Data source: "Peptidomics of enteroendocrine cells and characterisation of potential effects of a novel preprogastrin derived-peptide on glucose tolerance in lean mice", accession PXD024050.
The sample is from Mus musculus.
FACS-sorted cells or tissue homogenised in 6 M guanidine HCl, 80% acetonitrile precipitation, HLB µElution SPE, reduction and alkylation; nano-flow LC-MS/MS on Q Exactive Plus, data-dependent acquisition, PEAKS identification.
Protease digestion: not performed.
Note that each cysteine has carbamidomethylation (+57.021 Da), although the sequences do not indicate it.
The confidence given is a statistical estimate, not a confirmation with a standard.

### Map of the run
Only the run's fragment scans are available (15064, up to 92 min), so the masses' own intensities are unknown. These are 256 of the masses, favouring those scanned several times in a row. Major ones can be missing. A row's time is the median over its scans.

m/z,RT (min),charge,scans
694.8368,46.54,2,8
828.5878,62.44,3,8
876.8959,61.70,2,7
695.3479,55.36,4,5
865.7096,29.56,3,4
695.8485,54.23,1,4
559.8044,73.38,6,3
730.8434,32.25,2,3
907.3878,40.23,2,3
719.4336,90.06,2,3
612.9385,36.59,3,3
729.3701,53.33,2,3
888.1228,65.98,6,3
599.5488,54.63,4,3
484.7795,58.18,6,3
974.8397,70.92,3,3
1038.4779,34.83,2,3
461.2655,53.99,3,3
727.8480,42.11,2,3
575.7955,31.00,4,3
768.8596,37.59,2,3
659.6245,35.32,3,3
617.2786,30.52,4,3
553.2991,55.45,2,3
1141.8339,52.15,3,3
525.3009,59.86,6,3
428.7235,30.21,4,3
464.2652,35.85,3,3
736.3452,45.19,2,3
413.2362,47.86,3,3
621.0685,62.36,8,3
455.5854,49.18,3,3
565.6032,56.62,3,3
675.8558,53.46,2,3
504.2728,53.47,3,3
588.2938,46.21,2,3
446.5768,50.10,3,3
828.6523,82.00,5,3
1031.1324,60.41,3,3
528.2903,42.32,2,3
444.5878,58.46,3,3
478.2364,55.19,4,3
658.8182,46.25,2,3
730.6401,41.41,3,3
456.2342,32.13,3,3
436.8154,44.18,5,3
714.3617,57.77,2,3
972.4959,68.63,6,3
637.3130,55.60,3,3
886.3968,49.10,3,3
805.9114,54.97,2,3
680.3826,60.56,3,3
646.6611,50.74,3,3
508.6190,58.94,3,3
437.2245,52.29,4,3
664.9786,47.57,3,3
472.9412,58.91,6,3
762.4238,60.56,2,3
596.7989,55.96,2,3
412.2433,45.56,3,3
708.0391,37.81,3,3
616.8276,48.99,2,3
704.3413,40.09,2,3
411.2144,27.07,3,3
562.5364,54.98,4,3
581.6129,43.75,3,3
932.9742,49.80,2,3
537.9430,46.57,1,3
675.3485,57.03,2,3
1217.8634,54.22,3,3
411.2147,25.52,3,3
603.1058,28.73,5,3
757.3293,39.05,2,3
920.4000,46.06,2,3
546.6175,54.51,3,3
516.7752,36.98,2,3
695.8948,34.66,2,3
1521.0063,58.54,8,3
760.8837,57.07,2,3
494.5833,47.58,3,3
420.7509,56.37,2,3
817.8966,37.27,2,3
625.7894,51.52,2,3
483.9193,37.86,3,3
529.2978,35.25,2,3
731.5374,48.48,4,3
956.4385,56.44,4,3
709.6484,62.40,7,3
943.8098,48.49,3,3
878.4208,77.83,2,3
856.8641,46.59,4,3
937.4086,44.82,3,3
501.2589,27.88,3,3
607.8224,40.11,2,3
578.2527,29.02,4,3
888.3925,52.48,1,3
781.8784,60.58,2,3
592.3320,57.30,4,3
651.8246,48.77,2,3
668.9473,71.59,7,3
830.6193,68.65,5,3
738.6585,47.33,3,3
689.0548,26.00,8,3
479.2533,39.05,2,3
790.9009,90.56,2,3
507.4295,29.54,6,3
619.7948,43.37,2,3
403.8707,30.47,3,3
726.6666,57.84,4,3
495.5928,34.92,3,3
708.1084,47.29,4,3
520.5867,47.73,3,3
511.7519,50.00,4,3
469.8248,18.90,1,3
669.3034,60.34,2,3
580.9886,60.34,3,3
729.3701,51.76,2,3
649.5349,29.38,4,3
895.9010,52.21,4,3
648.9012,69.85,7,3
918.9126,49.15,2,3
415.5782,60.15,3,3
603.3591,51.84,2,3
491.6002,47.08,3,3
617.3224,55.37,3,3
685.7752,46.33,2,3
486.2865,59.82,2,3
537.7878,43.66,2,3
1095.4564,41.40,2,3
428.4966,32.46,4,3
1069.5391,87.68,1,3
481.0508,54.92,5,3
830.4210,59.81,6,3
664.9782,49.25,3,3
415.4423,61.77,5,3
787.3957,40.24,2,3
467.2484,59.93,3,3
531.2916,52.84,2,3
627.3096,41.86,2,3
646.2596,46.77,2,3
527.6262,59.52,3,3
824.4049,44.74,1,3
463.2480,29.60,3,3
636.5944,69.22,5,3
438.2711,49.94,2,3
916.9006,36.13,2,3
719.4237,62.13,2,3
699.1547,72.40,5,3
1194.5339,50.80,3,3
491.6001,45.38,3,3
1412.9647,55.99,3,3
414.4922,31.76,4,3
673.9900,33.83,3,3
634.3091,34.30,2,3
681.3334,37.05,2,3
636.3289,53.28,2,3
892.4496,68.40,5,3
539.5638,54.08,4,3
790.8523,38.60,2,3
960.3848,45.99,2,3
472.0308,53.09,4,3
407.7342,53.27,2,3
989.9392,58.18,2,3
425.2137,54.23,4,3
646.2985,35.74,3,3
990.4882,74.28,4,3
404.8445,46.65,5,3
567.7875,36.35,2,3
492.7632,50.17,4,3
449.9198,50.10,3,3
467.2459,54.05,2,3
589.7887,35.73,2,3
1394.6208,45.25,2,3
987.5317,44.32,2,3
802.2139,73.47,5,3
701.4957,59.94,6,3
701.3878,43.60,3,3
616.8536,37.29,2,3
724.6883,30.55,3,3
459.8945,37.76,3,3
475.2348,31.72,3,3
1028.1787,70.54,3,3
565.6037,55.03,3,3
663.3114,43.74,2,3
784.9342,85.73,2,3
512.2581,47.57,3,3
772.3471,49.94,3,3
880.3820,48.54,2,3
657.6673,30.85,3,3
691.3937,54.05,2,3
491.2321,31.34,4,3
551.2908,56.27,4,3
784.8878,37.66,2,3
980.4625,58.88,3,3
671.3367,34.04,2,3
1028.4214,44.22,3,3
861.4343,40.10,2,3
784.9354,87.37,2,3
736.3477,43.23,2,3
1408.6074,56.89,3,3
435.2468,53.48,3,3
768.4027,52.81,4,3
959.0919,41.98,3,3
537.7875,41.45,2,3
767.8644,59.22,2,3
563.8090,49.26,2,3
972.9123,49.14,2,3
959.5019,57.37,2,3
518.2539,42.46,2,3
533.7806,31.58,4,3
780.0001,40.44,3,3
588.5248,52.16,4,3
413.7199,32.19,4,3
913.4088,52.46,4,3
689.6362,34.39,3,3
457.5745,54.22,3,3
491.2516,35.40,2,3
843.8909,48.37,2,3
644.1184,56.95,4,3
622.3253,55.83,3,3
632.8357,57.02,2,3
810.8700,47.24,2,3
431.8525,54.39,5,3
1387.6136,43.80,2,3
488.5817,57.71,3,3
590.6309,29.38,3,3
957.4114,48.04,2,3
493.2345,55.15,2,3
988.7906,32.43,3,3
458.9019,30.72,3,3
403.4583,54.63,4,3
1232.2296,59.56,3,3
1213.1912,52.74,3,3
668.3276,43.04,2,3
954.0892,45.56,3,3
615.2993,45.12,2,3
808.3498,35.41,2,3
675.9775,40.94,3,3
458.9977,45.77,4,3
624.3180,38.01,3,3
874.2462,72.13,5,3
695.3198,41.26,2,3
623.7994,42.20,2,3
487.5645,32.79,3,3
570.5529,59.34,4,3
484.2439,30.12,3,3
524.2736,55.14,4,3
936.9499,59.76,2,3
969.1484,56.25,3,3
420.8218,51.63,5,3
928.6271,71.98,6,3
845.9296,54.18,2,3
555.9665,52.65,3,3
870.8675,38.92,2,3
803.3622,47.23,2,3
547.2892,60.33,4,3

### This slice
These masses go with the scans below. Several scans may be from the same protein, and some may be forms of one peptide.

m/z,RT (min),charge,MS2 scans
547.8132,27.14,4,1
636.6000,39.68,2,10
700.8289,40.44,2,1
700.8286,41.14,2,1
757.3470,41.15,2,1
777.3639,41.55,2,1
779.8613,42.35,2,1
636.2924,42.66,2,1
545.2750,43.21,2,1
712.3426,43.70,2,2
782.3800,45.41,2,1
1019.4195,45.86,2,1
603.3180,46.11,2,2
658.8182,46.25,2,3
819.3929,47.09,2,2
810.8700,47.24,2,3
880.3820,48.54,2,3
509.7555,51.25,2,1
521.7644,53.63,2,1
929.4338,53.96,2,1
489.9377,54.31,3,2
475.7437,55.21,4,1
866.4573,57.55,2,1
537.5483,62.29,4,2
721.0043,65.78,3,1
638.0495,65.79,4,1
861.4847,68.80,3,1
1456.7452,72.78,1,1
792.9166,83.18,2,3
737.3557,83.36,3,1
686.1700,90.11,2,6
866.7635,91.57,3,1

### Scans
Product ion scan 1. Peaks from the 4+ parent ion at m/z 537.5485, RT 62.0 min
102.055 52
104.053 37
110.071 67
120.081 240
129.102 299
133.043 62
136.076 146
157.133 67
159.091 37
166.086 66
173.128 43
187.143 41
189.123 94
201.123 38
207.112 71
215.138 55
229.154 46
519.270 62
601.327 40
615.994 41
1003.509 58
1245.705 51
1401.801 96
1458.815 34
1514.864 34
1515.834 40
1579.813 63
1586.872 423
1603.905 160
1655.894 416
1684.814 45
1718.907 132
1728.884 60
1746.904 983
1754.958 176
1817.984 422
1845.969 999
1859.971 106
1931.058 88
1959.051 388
Fragment ions: 189.123 y2 | 1245.705 b10 | 1401.801 b12 | 1458.815 b13 | 1515.834 b14 | 1586.872 b15 | 1746.904 b16 | 1845.969 b17 | 615.994 b17(3+) | 1959.051 b18 | 1728.884 b16-H2O | 207.112 a2 | 1718.907 a16 | 1817.984 a17 | 1931.058 a18 | 102.055 E immonium | 120.081 F immonium | 133.043 C(cam) immonium
Likeliest peptide: FSRRAEEKIKGVGGACVLVA
Confidence: probable, 90%

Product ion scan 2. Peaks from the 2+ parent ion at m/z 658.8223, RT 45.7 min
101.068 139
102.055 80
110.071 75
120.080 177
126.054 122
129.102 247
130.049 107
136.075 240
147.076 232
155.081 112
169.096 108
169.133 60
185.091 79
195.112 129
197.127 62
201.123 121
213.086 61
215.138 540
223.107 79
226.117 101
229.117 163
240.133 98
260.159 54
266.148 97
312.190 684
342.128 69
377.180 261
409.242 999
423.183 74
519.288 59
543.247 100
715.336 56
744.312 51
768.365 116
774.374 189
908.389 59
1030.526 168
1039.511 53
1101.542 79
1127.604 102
Fragment ions: 215.138 y2 | 312.190 y3 | 409.242 y4 | 229.117 b2 | 908.389 b8 | 197.127 y2-H2O | 201.123 a2 | 195.112 int(PP) | 226.117 int(QP) | 102.055 E immonium | 136.075 Y immonium
Likeliest peptide: VETTEGYQPPPV
Confidence: probable, 90%

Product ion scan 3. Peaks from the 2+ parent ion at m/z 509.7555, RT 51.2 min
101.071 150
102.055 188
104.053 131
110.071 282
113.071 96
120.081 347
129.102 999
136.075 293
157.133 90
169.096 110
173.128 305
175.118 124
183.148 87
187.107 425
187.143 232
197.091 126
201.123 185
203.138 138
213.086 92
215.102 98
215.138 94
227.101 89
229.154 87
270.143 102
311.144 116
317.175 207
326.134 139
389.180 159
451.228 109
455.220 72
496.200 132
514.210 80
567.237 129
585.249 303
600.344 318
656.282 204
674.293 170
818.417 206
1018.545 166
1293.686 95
Fragment ions: -
Likeliest peptide: unknown

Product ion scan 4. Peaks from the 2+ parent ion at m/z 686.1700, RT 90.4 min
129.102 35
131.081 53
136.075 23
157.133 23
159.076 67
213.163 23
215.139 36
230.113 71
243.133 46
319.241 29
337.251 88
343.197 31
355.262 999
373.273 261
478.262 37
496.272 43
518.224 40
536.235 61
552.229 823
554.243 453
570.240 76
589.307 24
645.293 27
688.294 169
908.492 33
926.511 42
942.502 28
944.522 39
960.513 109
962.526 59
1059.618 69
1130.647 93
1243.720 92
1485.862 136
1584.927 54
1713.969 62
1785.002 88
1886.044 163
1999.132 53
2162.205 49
Fragment ions: -
Likeliest peptide: no reliable match

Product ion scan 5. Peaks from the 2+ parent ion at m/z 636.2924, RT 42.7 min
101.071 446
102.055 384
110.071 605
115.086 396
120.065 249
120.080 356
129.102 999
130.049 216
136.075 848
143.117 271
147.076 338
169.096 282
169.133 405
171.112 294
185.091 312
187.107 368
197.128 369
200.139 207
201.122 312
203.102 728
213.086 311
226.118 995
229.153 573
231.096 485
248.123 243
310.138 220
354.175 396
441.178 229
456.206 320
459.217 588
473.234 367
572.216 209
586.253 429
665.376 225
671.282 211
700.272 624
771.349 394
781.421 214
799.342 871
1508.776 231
Fragment ions: 120.065 y1 | 248.123 y2 | 473.234 y4 | 197.128 b2 | 671.282 b6 | 799.342 b7 | 102.055 y1-H2O | 231.096 y2-NH3 | 456.206 y4-NH3 | 169.133 a2 | 771.349 a7 | 310.138 int(PPD) | 354.175 int(QPQ) | 441.178 int(PPDM) | 572.216 int(PPDMM) | 700.272 int(PPDMMQ) | 101.071 Q immonium
Likeliest peptide: VPPDMMQPQQT
Confidence: confident, 99%

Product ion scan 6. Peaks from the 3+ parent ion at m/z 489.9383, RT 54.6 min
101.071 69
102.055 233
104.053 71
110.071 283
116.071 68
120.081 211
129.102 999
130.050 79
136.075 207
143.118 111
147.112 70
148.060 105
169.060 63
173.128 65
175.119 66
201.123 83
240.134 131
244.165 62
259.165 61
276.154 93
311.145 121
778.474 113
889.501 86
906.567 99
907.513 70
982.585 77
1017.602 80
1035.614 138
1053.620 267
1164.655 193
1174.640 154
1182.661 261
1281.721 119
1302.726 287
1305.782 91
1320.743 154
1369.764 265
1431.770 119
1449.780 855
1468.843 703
Fragment ions: 148.060 y1 | 276.154 y2 | 982.585 y7 | 1053.620 y8 | 1182.661 y9 | 1281.721 y10 | 1320.743 b11 | 130.050 y1-H2O | 1035.614 y8-H2O | 1164.655 y9-H2O | 169.060 b2-H2O | 1174.640 b10-H2O | 1302.726 b11-H2O | 102.055 a1 | 120.081 F immonium
Likeliest peptide: EGVEAKRFFKKE
Confidence: confident, 99%

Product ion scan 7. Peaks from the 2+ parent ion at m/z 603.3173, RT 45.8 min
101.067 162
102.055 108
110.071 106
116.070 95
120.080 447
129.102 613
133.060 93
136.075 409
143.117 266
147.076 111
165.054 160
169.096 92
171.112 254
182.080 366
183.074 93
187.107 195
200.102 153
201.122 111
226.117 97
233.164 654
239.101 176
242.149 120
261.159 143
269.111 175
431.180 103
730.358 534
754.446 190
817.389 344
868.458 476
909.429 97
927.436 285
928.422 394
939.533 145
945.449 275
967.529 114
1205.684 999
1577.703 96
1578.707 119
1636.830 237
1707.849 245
Fragment ions: 182.080 y1 | 239.101 y2 | 868.458 b9 | 967.529 b10 | 939.533 a10 | 136.075 Y immonium
Likeliest peptide: RAQPSASLGVGY
Confidence: probable, 90%

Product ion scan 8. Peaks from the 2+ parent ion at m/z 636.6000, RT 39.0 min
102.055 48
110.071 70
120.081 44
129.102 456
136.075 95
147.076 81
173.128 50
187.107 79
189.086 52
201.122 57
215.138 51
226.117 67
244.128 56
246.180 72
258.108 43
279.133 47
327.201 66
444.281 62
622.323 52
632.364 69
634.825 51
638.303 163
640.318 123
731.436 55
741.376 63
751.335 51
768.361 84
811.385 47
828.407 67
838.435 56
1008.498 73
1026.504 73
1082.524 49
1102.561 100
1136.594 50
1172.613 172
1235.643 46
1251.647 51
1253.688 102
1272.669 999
Fragment ions: -
Likeliest peptide: no confident match

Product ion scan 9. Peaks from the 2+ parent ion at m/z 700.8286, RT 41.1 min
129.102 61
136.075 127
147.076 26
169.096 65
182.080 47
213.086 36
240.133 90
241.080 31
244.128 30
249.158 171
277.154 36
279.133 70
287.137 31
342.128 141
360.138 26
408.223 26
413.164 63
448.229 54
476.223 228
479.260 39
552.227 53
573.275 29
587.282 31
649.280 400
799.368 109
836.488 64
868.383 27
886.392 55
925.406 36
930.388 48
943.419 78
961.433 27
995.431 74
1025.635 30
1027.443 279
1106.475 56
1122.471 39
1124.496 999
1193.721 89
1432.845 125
Fragment ions: 182.080 y1 | 552.227 y5 | 649.280 y6 | 930.388 y9 | 1027.443 y10 | 1124.496 y11 | 277.154 b2 | 249.158 a2 | 476.223 int(PPSGH) | 573.275 int(PPSGHP) | 136.075 Y immonium
Likeliest peptide: YIPPSGHPPESGY
Confidence: confident, 99%

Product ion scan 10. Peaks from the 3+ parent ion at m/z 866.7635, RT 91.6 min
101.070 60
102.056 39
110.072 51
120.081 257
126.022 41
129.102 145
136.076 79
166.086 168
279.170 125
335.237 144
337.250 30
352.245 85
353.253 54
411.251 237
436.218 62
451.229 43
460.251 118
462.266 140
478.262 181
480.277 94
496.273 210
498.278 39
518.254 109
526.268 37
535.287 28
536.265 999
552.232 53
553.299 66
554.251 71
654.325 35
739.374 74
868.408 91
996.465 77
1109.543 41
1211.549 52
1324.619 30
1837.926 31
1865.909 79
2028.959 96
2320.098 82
Fragment ions: 166.086 y1 | 279.170 y2 | 553.299 b5 | 739.374 b6 | 868.408 b7 | 996.465 b8 | 1109.543 b9 | 1865.909 b16 | 2028.959 b17 | 2320.098 b19 | 535.287 b5-H2O | 536.265 b5-NH3 | 1837.926 a16 | 654.325 int(PIWEQ) | 101.070 Q immonium | 102.056 E immonium | 110.072 H immonium | 120.081 F immonium | 136.076 Y immonium
Likeliest peptide: (+42.01)-GDKPIWEQIGSSFIQHYYQLF
Confidence: probable, 90%

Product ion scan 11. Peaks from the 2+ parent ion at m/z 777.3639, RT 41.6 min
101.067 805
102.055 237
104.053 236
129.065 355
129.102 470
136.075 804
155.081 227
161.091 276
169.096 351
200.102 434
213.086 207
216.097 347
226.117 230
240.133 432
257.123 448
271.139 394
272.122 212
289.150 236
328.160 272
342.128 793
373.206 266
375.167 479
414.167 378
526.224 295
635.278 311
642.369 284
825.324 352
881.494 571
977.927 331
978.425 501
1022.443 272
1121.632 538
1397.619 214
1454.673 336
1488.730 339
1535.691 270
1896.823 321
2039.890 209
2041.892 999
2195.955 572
Fragment ions: 161.091 y2 | 289.150 y3 | 216.097 b2 | 271.139 y3-H2O | 272.122 y3-NH3 | 526.224 b6-NH3 | 136.075 Y immonium
Likeliest peptide: NTQGAASSLGSYGAQAA
Confidence: possible, 60%

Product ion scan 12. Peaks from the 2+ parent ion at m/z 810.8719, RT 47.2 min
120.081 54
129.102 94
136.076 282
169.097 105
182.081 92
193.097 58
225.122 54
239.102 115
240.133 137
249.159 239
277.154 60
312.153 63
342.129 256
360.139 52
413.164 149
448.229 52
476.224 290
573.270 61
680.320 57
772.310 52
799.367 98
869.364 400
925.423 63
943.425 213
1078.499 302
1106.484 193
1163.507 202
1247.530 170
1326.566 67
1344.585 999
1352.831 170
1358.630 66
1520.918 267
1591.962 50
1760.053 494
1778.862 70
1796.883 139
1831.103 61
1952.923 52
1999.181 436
Compared with scan 9, this peptide measures about 220.09 Da heavier. Recurring here: that scan's b2 and y1. Moved by the same mass: scan 9's y5 to 772.310 (y7 here), y6 to 869.364 (y8 here), y10 to 1247.530 (y12 here), y11 to 1344.585 (y13 here).
Fragment ions: 182.081 y1 | 239.102 y2 | 772.310 y7 | 869.364 y8 | 1247.530 y12 | 1344.585 y13 | 277.154 b2 | 1326.566 y13-H2O | 249.159 a2 | 476.224 int(PPSGH) | 136.076 Y immonium
Likeliest peptide: YIPPSGHPPESGYGY
Confidence: probable, 90%

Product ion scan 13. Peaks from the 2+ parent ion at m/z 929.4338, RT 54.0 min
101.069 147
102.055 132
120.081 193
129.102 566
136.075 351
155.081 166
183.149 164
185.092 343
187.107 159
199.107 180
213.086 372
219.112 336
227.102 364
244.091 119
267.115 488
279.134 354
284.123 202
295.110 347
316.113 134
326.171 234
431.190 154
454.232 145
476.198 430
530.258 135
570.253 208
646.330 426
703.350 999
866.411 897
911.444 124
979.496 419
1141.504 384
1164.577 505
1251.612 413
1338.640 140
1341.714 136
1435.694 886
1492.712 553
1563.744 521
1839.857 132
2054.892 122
Fragment ions: 646.330 y6 | 703.350 y7 | 866.411 y8 | 979.496 y9 | 1164.577 y11 | 1251.612 y12 | 1338.640 y13 | 1435.694 y14 | 1492.712 y15 | 1563.744 y16 | 295.110 b2 | 267.115 a2 | 155.081 int(GP) | 185.092 int(PS) | 101.069 Q immonium | 136.075 Y immonium
Likeliest peptide: YMAGPSSGQIYGPGPRGY
Confidence: confident, 99%

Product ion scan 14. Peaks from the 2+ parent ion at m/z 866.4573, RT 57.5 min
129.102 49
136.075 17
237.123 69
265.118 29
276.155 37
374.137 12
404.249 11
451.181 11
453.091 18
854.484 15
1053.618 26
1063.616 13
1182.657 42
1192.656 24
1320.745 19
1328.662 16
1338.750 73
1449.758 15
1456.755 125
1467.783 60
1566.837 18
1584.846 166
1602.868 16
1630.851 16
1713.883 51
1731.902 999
Relative to scan 6, this peptide measures about 264.11 Da heavier. Shared peaks include scan 6's y2, y8 and y9. Shifted by that mass: scan 6's b11 to 1584.846 (b13 here).
Fragment ions: 276.155 y2 | 404.249 y3 | 854.484 y6 | 1053.618 y8 | 1182.657 y9 | 1338.750 y11 | 1467.783 y12 | 1630.851 y13 | 265.118 b2 | 451.181 b4 | 1328.662 b11 | 1456.755 b12 | 1584.846 b13 | 1320.745 y11-H2O | 1566.837 b13-H2O | 237.123 a2 | 1731.902 prec | 136.075 Y immonium
Likeliest peptide: TYEGVEAKRFFKKE
Confidence: confident, 99%

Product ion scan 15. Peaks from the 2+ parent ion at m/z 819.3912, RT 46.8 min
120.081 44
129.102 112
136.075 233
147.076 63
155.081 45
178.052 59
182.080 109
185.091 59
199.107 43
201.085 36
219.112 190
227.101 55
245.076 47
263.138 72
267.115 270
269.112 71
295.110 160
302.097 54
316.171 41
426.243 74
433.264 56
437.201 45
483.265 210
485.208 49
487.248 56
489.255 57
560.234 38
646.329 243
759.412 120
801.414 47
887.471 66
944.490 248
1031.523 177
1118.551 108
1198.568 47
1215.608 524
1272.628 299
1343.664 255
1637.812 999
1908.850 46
Relative to scan 13, this peptide measures about 220.09 Da lighter. Recurring here: that scan's b2. Moved by the same mass: scan 13's y6 to 426.243 (y4 here), y7 to 483.265 (y5 here), y8 to 646.329 (y6 here), y9 to 759.412 (y7 here), y11 to 944.490 (y9 here).
Fragment ions: 426.243 y4 | 483.265 y5 | 646.329 y6 | 759.412 y7 | 887.471 y8 | 944.490 y9 | 1031.523 y10 | 1118.551 y11 | 1215.608 y12 | 1272.628 y13 | 1343.664 y14 | 295.110 b2 | 267.115 a2 | 155.081 int(GP) | 185.091 int(PS) | 136.075 Y immonium
Likeliest peptide: YMAGPSSGQIYGPGPR
Confidence: confident, 99%

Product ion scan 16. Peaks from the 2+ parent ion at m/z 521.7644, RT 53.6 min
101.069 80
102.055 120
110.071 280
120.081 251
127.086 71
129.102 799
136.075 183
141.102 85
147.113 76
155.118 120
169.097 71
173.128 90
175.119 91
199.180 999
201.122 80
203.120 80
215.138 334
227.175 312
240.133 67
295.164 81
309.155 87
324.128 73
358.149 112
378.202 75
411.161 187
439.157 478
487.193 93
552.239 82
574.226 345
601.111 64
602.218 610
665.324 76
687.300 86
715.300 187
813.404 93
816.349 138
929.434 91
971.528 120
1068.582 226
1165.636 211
Fragment ions: -
Likeliest peptide: unidentified

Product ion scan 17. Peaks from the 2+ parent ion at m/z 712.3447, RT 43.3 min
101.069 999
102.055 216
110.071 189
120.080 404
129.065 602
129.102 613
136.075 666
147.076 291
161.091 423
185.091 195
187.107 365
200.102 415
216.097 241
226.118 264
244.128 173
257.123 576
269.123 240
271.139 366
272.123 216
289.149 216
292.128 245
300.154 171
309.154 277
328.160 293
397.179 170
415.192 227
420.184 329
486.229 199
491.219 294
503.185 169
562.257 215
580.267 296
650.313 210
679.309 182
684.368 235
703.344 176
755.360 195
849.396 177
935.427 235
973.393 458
Fragment ions: 161.091 y2 | 289.149 y3 | 580.267 y6 | 129.065 b2 | 257.123 b3 | 415.192 b5 | 486.229 b6 | 271.139 y3-H2O | 272.123 y3-NH3 | 397.179 b5-H2O | 755.360 b9-H2O | 292.128 int(AYG) | 328.160 int(GAQA) | 420.184 int(YGAQ) | 136.075 Y immonium
Likeliest peptide: GAQSAASSLAYGAQAA
Confidence: probable, 90%

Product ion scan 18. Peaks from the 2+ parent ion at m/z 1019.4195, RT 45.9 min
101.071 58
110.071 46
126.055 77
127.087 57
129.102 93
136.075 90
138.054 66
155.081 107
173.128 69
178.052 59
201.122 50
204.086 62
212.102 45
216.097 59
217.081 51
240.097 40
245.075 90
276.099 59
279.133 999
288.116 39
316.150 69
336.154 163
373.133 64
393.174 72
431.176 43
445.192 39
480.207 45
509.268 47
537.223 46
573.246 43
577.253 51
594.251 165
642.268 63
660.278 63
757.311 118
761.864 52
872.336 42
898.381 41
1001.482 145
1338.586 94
Fragment ions: 279.133 y2 | 336.154 y3 | 393.174 y4 | 480.207 y5 | 537.223 y6 | 594.251 y7 | 757.311 y8 | 872.336 y9 | 201.122 b2 | 316.150 b3 | 445.192 b4 | 573.246 b5 | 660.278 b6 | 642.268 b6-H2O | 898.381 b8-H2O | 173.128 a2 | 127.087 int(GP-CO) | 155.081 int(GP) | 212.102 int(GGP) | 216.097 int(QS) | 217.081 int(DE-CO) | 245.075 int(DE) | 373.133 int(DEQ) | 101.071 Q immonium | 136.075 Y immonium
Likeliest peptide: SIDEQSQQSYDYGGSGGPY
Confidence: confident, 99%

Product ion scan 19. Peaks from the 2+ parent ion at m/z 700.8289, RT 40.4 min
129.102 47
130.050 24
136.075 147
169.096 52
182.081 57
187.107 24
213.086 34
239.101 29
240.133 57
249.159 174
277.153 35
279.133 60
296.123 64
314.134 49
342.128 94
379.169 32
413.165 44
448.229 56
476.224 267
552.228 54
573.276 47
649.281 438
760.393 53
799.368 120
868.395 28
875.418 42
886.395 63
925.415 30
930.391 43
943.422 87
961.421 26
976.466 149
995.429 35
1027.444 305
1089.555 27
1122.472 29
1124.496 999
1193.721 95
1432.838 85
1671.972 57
Same precursor as scan 9. Shared peaks include that scan's b2, y1, y5, y6, y9, y10 and y11.
Fragment ions: 182.081 y1 | 239.101 y2 | 552.228 y5 | 649.281 y6 | 930.391 y9 | 1027.444 y10 | 1124.496 y11 | 277.153 b2 | 249.159 a2 | 296.123 int(PES-H2O) | 314.134 int(PES) | 379.169 int(PSGH) | 476.224 int(PPSGH) | 573.276 int(PPSGHP) | 136.075 Y immonium
Likeliest peptide: YIPPSGHPPESGY
Confidence: confident, 99%

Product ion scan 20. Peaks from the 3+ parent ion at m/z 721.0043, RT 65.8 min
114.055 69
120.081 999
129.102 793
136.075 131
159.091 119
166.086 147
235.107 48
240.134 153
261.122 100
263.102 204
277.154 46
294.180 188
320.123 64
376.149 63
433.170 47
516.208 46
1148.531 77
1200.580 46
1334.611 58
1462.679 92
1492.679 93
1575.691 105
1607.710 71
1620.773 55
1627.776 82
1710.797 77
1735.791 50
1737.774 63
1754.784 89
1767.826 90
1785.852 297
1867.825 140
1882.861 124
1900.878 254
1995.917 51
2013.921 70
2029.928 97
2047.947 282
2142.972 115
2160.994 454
Fragment ions: 166.086 y1 | 294.180 y2 | 1627.776 y12 | 1785.852 y14 | 1900.878 y15 | 2047.947 y16 | 114.055 b1 | 261.122 b2 | 376.149 b3 | 433.170 b4 | 1867.825 b15 | 1995.917 b16 | 277.154 y2-NH3 | 1767.826 y14-H2O | 1882.861 y15-H2O | 2029.928 y16-H2O | 516.208 b5-H2O | 1200.580 b10-H2O | 2160.994 prec | 235.107 int(FD-CO) | 263.102 int(FD) | 320.123 int(FDG) | 120.081 F immonium | 136.075 Y immonium | 159.091 W immonium
Likeliest peptide: (+42.01)-AFDGTWKVDRNENYEKF
Confidence: confident, 99%

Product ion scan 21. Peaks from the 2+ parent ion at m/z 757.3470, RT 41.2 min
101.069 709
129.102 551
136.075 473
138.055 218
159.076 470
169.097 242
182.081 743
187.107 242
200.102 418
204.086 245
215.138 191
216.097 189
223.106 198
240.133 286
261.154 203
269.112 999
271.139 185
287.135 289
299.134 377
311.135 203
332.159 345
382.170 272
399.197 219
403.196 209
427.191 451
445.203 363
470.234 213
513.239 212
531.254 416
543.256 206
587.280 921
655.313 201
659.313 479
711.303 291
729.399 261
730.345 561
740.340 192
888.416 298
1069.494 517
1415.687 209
Fragment ions: 182.081 y1 | 269.112 y2 | 1069.494 y10 | 159.076 b2 | 287.135 b3 | 445.203 b5 | 427.191 b5-H2O | 271.139 int(AAQ) | 332.159 int(APY) | 399.197 int(AAQQ) | 403.196 int(APYA) | 531.254 int(PYAAQ) | 659.313 int(PYAAQQ) | 136.075 Y immonium
Likeliest peptide: SAQSAPYAAQQAASY
Confidence: probable, 90%

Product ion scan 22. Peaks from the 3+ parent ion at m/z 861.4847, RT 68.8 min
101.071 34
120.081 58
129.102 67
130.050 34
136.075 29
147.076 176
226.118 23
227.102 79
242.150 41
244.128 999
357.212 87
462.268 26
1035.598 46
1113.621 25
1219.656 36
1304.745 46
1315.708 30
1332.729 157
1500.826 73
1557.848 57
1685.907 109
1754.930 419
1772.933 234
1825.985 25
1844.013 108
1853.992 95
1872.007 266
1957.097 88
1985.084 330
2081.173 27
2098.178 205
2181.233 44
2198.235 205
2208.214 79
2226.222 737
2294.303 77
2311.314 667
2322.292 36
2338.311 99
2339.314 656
Fragment ions: 147.076 y1 | 244.128 y2 | 357.212 y3 | 242.150 b2 | 1219.656 b10 | 1332.729 b11 | 1500.826 b13 | 1557.848 b14 | 1685.907 b15 | 1772.933 b16 | 1872.007 b17 | 1985.084 b18 | 2098.178 b19 | 2226.222 b20 | 1113.621 b20(2+) | 2339.314 b21 | 130.050 y1-NH3 | 226.118 y2-H2O | 227.102 y2-NH3 | 1315.708 b11-NH3 | 1754.930 b16-H2O | 1853.992 b17-H2O | 2208.214 b20-H2O | 2322.292 b21-NH3 | 101.071 a1 | 1304.745 a11 | 1844.013 a17 | 1957.097 a18 | 2198.235 a20 | 2311.314 a21 | 136.075 Y immonium
Likeliest peptide: QLSRSRNITYLPAGQSVLLQLPQ
Confidence: confident, 99%

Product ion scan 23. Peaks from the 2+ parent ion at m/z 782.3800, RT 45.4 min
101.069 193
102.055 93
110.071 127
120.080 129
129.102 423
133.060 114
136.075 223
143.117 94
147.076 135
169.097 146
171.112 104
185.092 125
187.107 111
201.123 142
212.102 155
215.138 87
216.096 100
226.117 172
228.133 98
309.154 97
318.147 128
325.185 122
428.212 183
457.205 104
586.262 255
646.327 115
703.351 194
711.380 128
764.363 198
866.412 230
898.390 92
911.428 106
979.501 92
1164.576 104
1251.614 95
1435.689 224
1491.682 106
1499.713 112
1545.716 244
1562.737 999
Against scan 13, this peptide measures about 294.11 Da lighter. Shared peaks include that scan's y6, y7, y8, y9, y11, y12 and y14.
Fragment ions: 646.327 y6 | 703.351 y7 | 866.412 y8 | 979.501 y9 | 1164.576 y11 | 1251.614 y12 | 1435.689 y14 | 226.117 b3 | 457.205 b6 | 101.069 a2 | 212.102 int(GPG) | 309.154 int(GPGP) | 136.075 Y immonium
Likeliest peptide: AGPSSGQIYGPGPRGY
Confidence: confident, 99%

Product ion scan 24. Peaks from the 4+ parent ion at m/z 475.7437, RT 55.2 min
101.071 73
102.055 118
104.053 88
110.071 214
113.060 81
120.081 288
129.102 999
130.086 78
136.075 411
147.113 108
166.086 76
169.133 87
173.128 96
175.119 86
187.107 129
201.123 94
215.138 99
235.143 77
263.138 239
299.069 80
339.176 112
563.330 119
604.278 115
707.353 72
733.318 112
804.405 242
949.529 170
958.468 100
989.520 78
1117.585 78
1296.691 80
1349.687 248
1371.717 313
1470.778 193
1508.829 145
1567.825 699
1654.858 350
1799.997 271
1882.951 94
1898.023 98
Fragment ions: 604.278 y4 | 733.318 y5 | 958.468 y7 | 1371.717 y11 | 1470.778 y12 | 1567.825 y13 | 1654.858 y14 | 1296.691 b12 | 101.071 Q immonium | 102.055 E immonium | 104.053 M immonium
Likeliest peptide: NMSPVGRVTPKEWRDQ
Confidence: probable, 90%
Likely co-fragmented peptide: VYKVLKQVHPDTGISSK [z=4] - 147.113 y1 | 263.138 b2 | 707.353 y7 | 804.405 y8 | 1508.829 y14 | 1799.997 y16

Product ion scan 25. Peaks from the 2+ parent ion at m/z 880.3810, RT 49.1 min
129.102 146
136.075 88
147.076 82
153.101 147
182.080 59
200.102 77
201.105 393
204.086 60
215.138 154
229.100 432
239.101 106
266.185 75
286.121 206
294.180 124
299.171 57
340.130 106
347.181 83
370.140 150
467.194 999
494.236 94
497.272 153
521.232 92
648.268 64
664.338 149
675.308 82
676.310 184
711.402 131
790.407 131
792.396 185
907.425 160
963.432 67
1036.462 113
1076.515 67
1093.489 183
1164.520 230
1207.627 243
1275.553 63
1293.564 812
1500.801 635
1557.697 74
Fragment ions: 182.080 y1 | 239.101 y2 | 370.140 y3 | 467.194 y4 | 494.236 b4 | 664.338 b6 | 792.396 b7 | 907.425 b8 | 1036.462 b9 | 1093.489 b10 | 1164.520 b11 | 1293.564 b12 | 347.181 b3-H2O | 1275.553 b12-H2O | 201.105 int(PM-CO) | 229.100 int(PM) | 286.121 int(PMG) | 299.171 int(GLQ) | 136.075 Y immonium
Likeliest peptide: HVQEGLQDEGAEPMGY
Confidence: confident, 99%

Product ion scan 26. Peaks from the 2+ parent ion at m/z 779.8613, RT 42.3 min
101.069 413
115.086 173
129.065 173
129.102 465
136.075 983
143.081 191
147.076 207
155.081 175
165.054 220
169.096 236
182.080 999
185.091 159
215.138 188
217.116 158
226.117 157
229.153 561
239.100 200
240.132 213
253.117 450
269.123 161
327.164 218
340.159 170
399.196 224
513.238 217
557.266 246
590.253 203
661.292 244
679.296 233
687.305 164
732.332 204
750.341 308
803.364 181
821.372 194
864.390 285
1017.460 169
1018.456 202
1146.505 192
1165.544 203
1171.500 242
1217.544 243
Fragment ions: 182.080 y1 | 253.117 y2 | 129.065 b2 | 557.266 b7 | 1018.456 b12-H2O | 1146.505 b14-H2O | 1217.544 b15-H2O | 136.075 Y immonium
Likeliest peptide: GAQSAAAATGSYGAAAAY
Confidence: possible, 60%

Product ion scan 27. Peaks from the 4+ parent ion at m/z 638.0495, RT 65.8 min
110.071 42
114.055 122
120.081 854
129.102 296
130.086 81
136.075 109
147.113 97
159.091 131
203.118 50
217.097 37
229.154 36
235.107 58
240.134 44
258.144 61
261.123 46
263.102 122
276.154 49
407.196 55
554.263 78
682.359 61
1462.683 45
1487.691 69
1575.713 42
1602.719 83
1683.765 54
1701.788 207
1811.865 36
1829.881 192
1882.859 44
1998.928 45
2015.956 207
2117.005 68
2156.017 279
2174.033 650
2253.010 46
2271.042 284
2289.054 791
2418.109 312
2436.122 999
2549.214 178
Compared with scan 20, the neutral mass is about 388.18 Da heavier. Shared peaks include scan 20's b1 and b2. Moved by the same mass: that scan's y1 to 554.263 (y4 here), y2 to 682.359 (y5 here), y12 to 2015.956 (y15 here), y14 to 2174.033 (y17 here), y15 to 2289.054 (y18 here).
Fragment ions: 147.113 y1 | 276.154 y2 | 407.196 y3 | 554.263 y4 | 682.359 y5 | 1487.691 y11 | 1602.719 y12 | 1701.788 y13 | 1829.881 y14 | 2015.956 y15 | 2117.005 y16 | 2174.033 y17 | 2289.054 y18 | 2436.122 y19 | 114.055 b1 | 261.123 b2 | 1575.713 b13 | 129.102 y1-H2O | 130.086 y1-NH3 | 258.144 y2-H2O | 1683.765 y13-H2O | 1811.865 y14-H2O | 1998.928 y15-NH3 | 2156.017 y17-H2O | 2271.042 y18-H2O | 2418.109 y19-H2O | 235.107 int(FD-CO) | 263.102 int(FD) | 120.081 F immonium | 136.075 Y immonium | 159.091 W immonium
Likeliest peptide: (+42.01)-AFDGTWKVDRNENYEKFMEK
Confidence: confident, 99%

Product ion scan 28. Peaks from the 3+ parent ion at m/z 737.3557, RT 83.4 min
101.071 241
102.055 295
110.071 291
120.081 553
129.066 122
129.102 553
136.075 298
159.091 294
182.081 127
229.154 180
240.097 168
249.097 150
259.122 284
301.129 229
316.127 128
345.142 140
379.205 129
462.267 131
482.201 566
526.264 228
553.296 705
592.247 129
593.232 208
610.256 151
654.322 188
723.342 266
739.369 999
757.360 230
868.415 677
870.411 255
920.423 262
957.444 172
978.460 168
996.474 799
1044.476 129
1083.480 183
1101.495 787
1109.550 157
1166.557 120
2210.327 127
Compared with scan 10, this peptide measures about 388.22 Da lighter. Recurring here: scan 10's b5, b6, b7, b8 and b9.
Fragment ions: 182.081 y1 | 345.142 y2 | 482.201 y3 | 610.256 y4 | 723.342 y5 | 870.411 y6 | 957.444 y7 | 1044.476 y8 | 1101.495 y9 | 553.296 b5 | 739.369 b6 | 868.415 b7 | 996.474 b8 | 1109.550 b9 | 592.247 y4-H2O | 593.232 y4-NH3 | 1083.480 y9-H2O | 978.460 b8-H2O | 301.129 int(HY) | 316.127 int(WE) | 379.205 int(IQH) | 526.264 int(PIWE) | 654.322 int(PIWEQ) | 101.071 Q immonium | 102.055 E immonium | 110.071 H immonium | 120.081 F immonium | 136.075 Y immonium | 159.091 W immonium
Likeliest peptide: (+42.01)-GDKPIWEQIGSSFIQHYY
Confidence: confident, 99%

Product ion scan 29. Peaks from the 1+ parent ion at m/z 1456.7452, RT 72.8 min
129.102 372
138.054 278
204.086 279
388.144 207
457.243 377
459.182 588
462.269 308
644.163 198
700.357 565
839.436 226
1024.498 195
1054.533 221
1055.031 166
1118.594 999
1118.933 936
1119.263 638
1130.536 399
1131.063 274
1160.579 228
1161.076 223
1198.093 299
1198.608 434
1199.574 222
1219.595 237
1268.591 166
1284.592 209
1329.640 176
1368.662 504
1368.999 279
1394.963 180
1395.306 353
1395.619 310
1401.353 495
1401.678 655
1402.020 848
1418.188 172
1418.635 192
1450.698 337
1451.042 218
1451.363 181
Fragment ions: 457.243 y3 | 700.357 b6
Likeliest peptide: LQSKNEGDKYKF
Confidence: possible, 45%
Not ruled out: KDVLEDIPRWEG - unlikely, 15%
The fragments do not clearly separate these candidates.

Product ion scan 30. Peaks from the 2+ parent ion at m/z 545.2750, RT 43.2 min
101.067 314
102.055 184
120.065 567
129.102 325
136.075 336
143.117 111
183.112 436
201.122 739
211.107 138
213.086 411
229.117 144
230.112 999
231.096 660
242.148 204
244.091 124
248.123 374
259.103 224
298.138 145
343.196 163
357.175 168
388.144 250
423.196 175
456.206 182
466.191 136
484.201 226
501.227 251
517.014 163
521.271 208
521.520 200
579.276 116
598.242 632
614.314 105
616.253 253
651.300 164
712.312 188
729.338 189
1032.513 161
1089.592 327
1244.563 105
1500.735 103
Fragment ions: 120.065 y1 | 248.123 y2 | 229.117 b2 | 616.253 b6 | 729.338 b7 | 230.112 y2-H2O | 231.096 y2-NH3 | 343.196 y3-H2O | 211.107 b2-H2O | 298.138 b3-H2O | 598.242 b6-H2O | 712.312 b7-NH3 | 102.055 a1 | 201.122 a2 | 242.148 int(IQ) | 244.091 int(NE) | 259.103 int(SGN) | 357.175 int(NEL) | 388.144 int(SGNE)
Likeliest peptide: EVSGNELIQT
Confidence: confident, 98%

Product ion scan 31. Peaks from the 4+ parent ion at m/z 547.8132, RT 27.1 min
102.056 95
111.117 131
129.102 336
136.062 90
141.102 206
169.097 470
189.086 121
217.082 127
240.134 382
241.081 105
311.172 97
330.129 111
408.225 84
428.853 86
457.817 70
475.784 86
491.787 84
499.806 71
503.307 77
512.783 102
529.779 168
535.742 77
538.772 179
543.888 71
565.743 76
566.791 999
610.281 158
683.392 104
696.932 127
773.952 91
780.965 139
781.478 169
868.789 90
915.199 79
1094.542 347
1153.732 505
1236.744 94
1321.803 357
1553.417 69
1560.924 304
Fragment ions: 1153.732 y10 | 1321.803 y12 | 696.932 y13(2+) | 1560.924 y15 | 780.965 y15(2+) | 217.082 b2 | 129.102 y1-H2O | 610.281 b7-H2O | 189.086 a2 | 240.134 int(APA) | 311.172 int(APAA) | 408.225 int(PAAPA) | 102.056 E immonium
Likeliest peptide: SETAPAAPAAPAPVEKTPVKKK
Confidence: possible, 60%

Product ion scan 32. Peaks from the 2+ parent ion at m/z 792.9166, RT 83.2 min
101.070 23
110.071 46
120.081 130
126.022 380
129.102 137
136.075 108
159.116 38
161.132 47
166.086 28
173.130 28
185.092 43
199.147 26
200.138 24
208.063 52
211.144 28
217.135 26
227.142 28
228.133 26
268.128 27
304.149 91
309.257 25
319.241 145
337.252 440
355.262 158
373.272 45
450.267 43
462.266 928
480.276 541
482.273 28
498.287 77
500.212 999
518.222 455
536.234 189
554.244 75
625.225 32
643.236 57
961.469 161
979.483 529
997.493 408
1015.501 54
Fragment ions: -
Likeliest peptide: unidentified

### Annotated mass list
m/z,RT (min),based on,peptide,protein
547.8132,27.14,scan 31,SETAPAAPAAPAPVEKTPVKKK (uncertain),"H1-3, if the peptide is right"
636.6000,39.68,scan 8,unassigned,-
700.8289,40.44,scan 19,YIPPSGHPPESGY,Lpp
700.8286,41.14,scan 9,YIPPSGHPPESGY,Lpp
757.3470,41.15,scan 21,SAQSAPYAAQQAASY,Rbm14
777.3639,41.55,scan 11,NTQGAASSLGSYGAQAA (uncertain),"Rbm14, if the peptide is right"
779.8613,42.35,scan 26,GAQSAAAATGSYGAAAAY (uncertain),"Rbm14, if the peptide is right"
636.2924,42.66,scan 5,VPPDMMQPQQT,Yipf5
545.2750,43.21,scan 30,EVSGNELIQT,Fabp2
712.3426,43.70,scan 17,GAQSAASSLAYGAQAA,Rbm14
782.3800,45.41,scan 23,AGPSSGQIYGPGPRGY,Lpp
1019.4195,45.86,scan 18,SIDEQSQQSYDYGGSGGPY,Yipf5
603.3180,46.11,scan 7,RAQPSASLGVGY,Rbm14
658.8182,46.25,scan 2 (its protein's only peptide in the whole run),VETTEGYQPPPV,Syngr2 (rests on one peptide)
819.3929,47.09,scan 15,YMAGPSSGQIYGPGPR,Lpp
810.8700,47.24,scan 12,YIPPSGHPPESGYGY,Lpp
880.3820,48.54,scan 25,HVQEGLQDEGAEPMGY,Ezr
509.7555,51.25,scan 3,unassigned,-
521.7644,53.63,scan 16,unassigned,-
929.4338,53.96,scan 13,YMAGPSSGQIYGPGPRGY,Lpp
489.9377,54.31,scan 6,EGVEAKRFFKKE,Fabp2
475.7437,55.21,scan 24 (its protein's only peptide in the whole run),NMSPVGRVTPKEWRDQ,Cox7b (rests on one peptide)
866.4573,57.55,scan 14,TYEGVEAKRFFKKE,Fabp2
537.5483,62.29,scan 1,FSRRAEEKIKGVGGACVLVA,Rpl27a
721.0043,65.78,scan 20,(+42.01)-AFDGTWKVDRNENYEKF,Fabp2
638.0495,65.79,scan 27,(+42.01)-AFDGTWKVDRNENYEKFMEK,Fabp2
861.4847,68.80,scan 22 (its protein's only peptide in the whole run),QLSRSRNITYLPAGQSVLLQLPQ,Phb1 (rests on one peptide)
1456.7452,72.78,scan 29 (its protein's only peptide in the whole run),LQSKNEGDKYKF (only a guess),"Smc6, if the peptide is right (rests on one peptide)"
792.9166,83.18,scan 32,unassigned,-
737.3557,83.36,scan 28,(+42.01)-GDKPIWEQIGSSFIQHYY,Nutf2
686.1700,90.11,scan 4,unassigned,-
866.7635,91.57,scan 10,(+42.01)-GDKPIWEQIGSSFIQHYYQLF,Nutf2

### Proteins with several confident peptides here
- Scans 5 and 18: 2 peptides of Protein YIPF5 (Yipf5, Q9EQQ2). These scans cover residues 17-35 and 51-61 of its 257 residues.
- Scans 6, 14, 20, 27 and 30: 5 peptides of Fatty acid-binding protein, intestinal (Fabp2, P55050). These scans cover residues 2-21, 108-117 and 119-132 of its 132 residues.
- Scans 7, 17 and 21: 3 peptides of RNA-binding protein 14 (Rbm14, Q8C2Q3). These scans cover residues 250-261, 385-400 and 411-425 of its 669 residues. Scans 11 and 26 may belong here too.
- Scans 9, 12, 13, 15, 19 and 23: 5 peptides of Lipoma-preferred partner homolog (Lpp, Q8BFW7). These scans cover residues 235-252 and 276-290 of its 613 residues.
- Scans 10 and 28: 2 peptides of Nuclear transport factor 2 (Nutf2, P61971). These scans cover residues 2-22 of its 127 residues.